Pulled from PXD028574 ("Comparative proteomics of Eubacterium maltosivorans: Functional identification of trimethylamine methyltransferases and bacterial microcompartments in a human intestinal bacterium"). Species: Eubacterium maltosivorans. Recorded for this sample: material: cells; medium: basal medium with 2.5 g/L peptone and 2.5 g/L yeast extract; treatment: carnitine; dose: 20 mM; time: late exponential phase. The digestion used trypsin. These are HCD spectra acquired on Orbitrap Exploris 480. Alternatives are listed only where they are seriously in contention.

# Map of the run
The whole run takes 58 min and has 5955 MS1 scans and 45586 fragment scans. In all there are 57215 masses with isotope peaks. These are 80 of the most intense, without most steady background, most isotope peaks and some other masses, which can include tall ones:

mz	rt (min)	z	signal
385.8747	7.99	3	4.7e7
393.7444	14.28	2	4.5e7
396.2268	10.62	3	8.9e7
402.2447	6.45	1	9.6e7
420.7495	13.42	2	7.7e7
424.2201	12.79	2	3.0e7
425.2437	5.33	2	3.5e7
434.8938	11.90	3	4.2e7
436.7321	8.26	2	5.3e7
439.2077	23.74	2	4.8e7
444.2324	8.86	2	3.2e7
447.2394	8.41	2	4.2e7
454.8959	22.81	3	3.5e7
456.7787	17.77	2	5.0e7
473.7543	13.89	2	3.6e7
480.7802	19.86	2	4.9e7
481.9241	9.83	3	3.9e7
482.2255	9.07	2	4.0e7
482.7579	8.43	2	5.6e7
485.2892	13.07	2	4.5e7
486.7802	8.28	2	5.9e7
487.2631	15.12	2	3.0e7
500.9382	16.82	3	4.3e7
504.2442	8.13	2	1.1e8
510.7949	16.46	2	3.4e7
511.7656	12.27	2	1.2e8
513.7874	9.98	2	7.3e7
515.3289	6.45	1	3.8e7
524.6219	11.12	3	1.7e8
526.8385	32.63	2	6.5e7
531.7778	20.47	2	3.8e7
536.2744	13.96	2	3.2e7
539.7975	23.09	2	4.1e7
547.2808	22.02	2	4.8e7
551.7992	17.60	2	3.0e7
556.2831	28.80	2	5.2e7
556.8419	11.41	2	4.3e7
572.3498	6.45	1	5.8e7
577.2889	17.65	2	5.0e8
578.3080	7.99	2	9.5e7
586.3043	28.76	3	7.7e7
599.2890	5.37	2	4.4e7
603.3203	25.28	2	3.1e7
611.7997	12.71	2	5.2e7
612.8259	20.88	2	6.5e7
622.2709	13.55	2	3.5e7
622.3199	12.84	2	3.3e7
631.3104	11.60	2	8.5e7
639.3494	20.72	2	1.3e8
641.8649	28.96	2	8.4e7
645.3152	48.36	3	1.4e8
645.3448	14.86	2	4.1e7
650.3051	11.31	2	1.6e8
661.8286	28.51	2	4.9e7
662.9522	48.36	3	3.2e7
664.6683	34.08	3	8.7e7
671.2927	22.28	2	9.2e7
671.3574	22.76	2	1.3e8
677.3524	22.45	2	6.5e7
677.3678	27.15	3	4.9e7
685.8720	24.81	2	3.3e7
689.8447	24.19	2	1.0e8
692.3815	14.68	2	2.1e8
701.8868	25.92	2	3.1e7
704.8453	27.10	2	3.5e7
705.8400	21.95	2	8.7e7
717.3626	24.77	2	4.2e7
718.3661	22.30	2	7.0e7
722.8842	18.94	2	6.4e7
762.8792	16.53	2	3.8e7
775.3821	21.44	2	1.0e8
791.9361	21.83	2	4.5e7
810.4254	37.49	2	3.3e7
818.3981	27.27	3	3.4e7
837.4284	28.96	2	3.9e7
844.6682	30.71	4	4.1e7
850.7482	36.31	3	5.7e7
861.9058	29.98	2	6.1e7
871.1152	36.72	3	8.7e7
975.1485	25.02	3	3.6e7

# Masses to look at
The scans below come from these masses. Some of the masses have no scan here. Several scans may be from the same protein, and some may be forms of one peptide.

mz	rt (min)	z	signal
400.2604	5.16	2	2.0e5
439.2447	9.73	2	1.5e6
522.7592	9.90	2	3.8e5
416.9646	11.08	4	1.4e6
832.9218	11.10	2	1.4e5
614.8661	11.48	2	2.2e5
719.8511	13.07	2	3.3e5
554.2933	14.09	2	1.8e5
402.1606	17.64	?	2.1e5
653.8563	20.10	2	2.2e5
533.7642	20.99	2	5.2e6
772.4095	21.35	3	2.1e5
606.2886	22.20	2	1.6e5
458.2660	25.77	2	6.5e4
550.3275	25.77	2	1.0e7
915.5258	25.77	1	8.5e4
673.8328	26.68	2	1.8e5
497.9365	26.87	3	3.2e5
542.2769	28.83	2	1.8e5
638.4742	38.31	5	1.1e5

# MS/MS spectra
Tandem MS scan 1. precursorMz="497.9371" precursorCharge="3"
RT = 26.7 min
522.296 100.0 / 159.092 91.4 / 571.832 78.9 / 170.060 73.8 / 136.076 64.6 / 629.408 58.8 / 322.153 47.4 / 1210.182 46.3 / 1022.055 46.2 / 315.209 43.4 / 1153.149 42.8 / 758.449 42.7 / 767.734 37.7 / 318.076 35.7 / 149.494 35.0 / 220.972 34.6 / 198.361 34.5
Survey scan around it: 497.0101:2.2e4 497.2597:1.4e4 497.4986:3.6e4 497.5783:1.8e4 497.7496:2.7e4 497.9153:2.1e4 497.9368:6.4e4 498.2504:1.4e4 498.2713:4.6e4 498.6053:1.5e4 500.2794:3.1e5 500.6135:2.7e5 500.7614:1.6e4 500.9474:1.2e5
Marked peaks:
522.296: y10 2+
159.092: immonium W
571.832: y11 2+
136.076: immonium Y
629.408: y6
322.153: a2
315.209: y6 2+
758.449: y7
Suggested sequence: WYVVDAEGKVLGR, probability 90%

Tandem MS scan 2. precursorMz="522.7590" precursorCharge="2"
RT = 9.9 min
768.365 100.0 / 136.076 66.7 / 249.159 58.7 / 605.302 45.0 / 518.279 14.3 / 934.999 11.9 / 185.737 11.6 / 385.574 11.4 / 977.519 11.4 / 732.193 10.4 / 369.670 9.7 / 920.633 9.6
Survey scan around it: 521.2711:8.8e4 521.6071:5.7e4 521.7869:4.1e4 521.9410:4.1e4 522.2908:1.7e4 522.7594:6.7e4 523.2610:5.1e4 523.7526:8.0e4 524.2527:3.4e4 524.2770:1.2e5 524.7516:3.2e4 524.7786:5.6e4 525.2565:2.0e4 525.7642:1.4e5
Marked peaks:
768.365: y6
136.076: immonium Y
249.159: a2
605.302: y5
Suggested sequence: YLYSQTNR, probability 90%

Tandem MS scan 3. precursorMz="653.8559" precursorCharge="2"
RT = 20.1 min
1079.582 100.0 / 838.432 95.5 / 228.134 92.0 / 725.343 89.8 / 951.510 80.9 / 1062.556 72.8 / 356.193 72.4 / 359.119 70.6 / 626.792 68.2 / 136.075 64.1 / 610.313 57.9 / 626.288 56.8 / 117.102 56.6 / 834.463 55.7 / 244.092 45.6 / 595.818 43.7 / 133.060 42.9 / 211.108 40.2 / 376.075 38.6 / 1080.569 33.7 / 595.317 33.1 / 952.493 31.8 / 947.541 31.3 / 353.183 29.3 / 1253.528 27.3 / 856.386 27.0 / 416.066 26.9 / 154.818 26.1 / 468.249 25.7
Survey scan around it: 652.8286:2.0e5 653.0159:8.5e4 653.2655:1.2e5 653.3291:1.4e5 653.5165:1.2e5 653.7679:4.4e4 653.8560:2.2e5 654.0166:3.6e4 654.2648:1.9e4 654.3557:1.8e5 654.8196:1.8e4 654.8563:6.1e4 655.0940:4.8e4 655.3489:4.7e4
Marked peaks:
1079.582: y10
838.432: y8
228.134: b2
725.343: y7
951.510: y9
1062.556: y10-NH3
356.193: b3
136.075: immonium Y
610.313: y6
595.818: y11-NH3 2+
211.108: b2-NH3
595.317: y11-H2O 2+
468.249: y4
Suggested sequence: VQQIIDAAASYK, probability 99%

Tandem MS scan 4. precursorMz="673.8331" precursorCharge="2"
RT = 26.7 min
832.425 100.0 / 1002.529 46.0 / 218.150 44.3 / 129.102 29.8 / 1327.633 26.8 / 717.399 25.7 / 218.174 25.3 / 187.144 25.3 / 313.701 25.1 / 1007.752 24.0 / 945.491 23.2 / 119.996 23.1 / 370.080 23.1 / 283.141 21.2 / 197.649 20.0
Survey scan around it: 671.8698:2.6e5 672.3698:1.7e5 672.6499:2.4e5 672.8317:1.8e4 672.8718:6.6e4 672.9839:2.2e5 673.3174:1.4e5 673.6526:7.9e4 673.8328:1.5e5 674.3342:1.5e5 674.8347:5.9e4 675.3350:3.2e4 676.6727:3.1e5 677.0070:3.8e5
Marked peaks:
832.425: y7
1002.529: y9
218.150: y2
129.102: y1-H2O
717.399: y6
945.491: y8
Suggested sequence: ENTGIDAIEWAK, probability 90%

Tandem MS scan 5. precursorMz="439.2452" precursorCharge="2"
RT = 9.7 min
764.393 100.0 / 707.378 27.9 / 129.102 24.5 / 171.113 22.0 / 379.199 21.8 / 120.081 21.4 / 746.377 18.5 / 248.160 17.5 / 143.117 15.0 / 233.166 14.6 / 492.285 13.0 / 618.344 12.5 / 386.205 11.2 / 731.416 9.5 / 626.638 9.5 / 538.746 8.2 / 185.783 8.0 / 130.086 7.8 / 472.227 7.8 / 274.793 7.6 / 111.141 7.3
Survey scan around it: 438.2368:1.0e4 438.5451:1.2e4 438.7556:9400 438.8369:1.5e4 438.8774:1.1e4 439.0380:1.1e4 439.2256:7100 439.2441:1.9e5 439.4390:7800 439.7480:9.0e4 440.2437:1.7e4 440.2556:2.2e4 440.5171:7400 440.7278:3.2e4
Marked peaks:
764.393: y7
707.378: y6
129.102: y1-H2O
171.113: b2
379.199: y3
746.377: y7-H2O
248.160: y2
143.117: a2
492.285: y4
386.205: b4
130.086: y1-NH3
Suggested sequence: LGSQIMTK, probability 99%

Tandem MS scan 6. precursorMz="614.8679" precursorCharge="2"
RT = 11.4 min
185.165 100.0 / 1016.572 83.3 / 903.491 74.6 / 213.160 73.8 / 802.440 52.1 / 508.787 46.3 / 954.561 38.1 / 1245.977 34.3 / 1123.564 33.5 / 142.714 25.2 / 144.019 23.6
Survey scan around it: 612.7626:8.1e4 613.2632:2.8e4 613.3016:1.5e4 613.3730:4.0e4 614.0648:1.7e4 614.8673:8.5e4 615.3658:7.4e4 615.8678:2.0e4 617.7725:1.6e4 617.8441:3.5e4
Marked peaks:
185.165: a2
1016.572: y9
903.491: y8
213.160: b2
802.440: y7
508.787: y9 2+
954.561: b9
Suggested sequence: IVLTGNKLDQK, probability 90%

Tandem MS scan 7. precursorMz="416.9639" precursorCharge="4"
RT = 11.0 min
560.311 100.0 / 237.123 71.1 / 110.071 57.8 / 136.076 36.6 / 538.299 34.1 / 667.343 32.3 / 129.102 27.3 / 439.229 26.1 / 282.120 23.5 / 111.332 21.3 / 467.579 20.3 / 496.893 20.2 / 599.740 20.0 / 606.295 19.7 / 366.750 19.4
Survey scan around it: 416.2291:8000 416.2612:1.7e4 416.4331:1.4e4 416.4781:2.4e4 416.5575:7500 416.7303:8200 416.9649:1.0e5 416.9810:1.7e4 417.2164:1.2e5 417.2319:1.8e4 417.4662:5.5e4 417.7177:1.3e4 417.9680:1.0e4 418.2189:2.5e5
Marked peaks:
560.311: y10 2+
237.123: a2
110.071: immonium H
136.076: immonium Y
538.299: y4
667.343: y5
439.229: y3
282.120: internal-SGH
467.579: y13 3+
Suggested sequence: TYSGHPGGLKEVTYR, probability 90%

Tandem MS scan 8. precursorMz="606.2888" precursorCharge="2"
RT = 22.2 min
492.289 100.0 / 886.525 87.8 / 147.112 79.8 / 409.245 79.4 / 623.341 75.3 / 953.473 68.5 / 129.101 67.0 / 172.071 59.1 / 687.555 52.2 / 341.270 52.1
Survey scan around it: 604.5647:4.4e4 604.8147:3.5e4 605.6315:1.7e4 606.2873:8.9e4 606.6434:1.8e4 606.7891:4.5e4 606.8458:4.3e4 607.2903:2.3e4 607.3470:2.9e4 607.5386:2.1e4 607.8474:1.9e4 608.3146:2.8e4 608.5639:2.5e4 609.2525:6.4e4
Marked peaks:
147.112: y1
409.245: y3
623.341: y5
953.473: y8
129.101: y1-H2O
172.071: b2
Suggested sequence: NGSGSWDVYVK, probability 99%

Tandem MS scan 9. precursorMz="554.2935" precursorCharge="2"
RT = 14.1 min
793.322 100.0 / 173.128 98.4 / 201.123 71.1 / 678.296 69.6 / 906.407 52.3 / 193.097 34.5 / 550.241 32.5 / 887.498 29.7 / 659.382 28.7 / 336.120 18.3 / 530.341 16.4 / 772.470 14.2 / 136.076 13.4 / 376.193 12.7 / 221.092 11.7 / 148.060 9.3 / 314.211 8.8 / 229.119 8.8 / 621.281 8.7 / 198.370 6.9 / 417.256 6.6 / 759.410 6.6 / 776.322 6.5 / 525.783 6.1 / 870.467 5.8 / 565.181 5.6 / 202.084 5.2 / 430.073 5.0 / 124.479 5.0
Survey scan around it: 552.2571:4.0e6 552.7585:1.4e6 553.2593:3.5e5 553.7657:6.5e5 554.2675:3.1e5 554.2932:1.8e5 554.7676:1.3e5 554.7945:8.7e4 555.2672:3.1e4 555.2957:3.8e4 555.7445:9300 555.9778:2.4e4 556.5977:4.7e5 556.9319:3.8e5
Marked peaks:
193.097: a2
887.498: y7
659.382: y5
336.120: b3
530.341: y4
772.470: y6
136.076: immonium Y
221.092: b2
417.256: y3
525.783: y8 2+
870.467: y7-NH3
Suggested sequence: GYDLELNRK, probability 99%

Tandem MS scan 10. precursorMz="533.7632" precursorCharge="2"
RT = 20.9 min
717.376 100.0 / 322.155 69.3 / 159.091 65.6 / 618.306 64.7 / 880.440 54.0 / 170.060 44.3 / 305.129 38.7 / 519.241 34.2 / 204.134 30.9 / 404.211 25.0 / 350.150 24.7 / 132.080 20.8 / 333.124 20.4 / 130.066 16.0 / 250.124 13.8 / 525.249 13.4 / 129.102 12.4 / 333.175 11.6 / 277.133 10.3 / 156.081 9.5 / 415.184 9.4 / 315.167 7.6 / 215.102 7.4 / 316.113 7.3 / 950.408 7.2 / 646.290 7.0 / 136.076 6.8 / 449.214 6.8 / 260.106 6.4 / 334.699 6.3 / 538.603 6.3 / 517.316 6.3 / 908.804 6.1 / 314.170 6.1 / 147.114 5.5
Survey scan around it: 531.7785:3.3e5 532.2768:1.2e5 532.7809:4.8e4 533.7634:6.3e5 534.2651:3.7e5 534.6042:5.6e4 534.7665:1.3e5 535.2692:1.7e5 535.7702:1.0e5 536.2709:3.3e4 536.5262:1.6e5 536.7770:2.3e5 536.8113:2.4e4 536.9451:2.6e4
Marked peaks:
717.376: y7
322.155: a2
159.091: immonium W
618.306: y6
880.440: y8
519.241: y5
204.134: y2
404.211: y4
350.150: b2
525.249: precursor-NH3 2+
129.102: y1-H2O
333.175: y3
415.184: internal-VDAE
315.167: y3-H2O
215.102: internal-VD
316.113: internal-DAE
136.076: immonium Y
449.214: b3
314.170: internal-VVD
147.114: y1
Suggested sequence: WYVVDAEGK, probability 99%

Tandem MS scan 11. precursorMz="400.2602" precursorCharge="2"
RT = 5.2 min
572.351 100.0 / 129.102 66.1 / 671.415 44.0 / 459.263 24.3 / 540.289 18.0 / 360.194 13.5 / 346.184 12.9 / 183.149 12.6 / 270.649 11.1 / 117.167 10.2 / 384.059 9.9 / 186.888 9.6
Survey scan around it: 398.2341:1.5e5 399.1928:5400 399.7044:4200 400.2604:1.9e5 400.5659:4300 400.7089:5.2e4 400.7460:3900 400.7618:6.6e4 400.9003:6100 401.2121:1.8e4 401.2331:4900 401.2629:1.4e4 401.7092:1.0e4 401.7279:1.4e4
Marked peaks:
572.351: y5
671.415: y6
459.263: y4
346.184: y3
Suggested sequence: KVIINGR, probability 99%

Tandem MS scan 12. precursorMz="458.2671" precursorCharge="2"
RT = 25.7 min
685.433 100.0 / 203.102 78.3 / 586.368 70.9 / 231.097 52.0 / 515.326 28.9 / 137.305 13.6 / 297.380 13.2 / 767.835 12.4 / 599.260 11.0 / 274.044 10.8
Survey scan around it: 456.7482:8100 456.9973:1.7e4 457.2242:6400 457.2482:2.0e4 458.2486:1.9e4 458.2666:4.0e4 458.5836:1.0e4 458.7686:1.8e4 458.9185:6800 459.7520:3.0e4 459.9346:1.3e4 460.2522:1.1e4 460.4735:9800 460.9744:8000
Marked peaks:
685.433: y6
203.102: a2
586.368: y5
231.097: b2
515.326: y4
Suggested sequence: TEVANILR, probability 85%

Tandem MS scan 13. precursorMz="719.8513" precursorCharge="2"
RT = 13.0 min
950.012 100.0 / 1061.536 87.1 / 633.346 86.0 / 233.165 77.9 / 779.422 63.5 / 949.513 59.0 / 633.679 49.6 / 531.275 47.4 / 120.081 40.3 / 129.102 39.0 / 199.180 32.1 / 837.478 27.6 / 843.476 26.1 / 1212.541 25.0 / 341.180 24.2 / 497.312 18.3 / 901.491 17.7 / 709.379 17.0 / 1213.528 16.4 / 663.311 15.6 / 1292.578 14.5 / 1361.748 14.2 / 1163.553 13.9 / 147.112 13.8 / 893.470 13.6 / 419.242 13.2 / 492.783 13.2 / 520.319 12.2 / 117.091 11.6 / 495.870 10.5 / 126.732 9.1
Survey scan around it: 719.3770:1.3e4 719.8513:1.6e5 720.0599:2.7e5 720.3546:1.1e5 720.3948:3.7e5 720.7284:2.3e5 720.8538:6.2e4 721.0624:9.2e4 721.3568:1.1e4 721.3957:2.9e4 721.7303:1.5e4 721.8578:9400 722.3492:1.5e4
Marked peaks: -
Suggested sequence: no reliable match

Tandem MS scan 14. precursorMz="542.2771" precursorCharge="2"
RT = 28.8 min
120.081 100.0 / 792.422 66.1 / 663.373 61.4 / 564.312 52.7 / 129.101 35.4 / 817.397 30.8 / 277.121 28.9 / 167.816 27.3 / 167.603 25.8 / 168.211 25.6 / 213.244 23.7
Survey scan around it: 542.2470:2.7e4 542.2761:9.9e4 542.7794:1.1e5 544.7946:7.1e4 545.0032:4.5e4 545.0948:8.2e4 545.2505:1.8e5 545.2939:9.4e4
Marked peaks:
120.081: immonium F
792.422: y6
663.373: y5
564.312: y4
277.121: internal-FE
Suggested sequence: GSFEVEFIR, probability 90%

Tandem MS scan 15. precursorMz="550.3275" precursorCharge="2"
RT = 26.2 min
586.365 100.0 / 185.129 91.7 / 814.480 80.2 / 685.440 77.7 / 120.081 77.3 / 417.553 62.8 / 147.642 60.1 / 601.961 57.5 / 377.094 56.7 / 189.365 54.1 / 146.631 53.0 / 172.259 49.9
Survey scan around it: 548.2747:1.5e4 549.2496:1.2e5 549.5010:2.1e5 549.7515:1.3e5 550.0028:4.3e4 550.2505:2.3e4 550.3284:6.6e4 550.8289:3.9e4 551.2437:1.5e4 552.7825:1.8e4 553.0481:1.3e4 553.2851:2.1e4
Marked peaks:
586.365: y5
185.129: b2
814.480: y7
685.440: y6
Suggested sequence: LATEVANILR, probability 90%

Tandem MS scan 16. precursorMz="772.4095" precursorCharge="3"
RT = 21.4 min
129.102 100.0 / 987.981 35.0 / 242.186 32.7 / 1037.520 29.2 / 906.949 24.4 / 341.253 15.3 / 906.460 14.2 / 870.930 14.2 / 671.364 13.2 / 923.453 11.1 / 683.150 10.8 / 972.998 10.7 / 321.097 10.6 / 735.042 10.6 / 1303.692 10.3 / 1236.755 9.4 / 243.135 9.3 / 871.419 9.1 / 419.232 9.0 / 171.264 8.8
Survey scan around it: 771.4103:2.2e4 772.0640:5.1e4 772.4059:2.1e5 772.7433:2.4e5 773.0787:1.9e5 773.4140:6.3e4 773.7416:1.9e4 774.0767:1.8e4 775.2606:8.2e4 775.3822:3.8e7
Marked peaks:
987.981: y18 2+
242.186: b2
1037.520: y19 2+
341.253: b3
906.460: y17 2+
870.930: y16 2+
671.364: y6
1303.692: y12
243.135: y2-H2O
Suggested sequence: LKVYAGNEHPHAAQKPEALEI, probability 90%

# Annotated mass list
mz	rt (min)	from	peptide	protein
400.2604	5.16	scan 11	KVIINGR	rnj
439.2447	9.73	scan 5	LGSQIMTK	rplM
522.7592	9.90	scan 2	YLYSQTNR	rnj
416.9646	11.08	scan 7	TYSGHPGGLKEVTYR	rplM
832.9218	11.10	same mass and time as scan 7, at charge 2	TYSGHPGGLKEVTYR	rplM
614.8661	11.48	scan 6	IVLTGNKLDQK	rplM
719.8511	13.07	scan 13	unknown	-
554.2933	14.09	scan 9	GYDLELNRK	hisF
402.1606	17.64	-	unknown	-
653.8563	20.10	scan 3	VQQIIDAAASYK	rnj
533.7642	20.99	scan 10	WYVVDAEGK	rplM
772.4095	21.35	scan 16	LKVYAGNEHPHAAQKPEALEI	rplM
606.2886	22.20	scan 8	NGSGSWDVYVK	hisF
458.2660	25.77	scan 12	TEVANILR	rplM
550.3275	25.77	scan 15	LATEVANILR	rplM
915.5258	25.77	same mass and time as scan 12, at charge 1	TEVANILR	rplM
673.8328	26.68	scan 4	ENTGIDAIEWAK	hisF
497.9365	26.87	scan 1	WYVVDAEGKVLGR	rplM
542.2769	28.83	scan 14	GSFEVEFIR	rnj
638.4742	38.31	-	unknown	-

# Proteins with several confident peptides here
- Scans 1, 5, 6, 7, 10, 12, 15 and 16: 8 peptides of Large ribosomal subunit protein uL13 (rplM, A0A4V1GM15). These scans cover residues 18-40, 65-75, 79-93 and 117-145 of its 145 residues.
- Scans 2, 3, 11 and 14: 4 peptides of Ribonuclease J (rnj, A0A4V1GLY9). These scans cover residues 158-166, 266-277, 279-285 and 563-570 of its 581 residues.
- Scans 4, 8 and 9: 3 peptides of Imidazole glycerol phosphate synthase subunit HisF (hisF, A0A4P9C999). These scans cover residues 134-144, 148-159 and 182-190 of its 251 residues.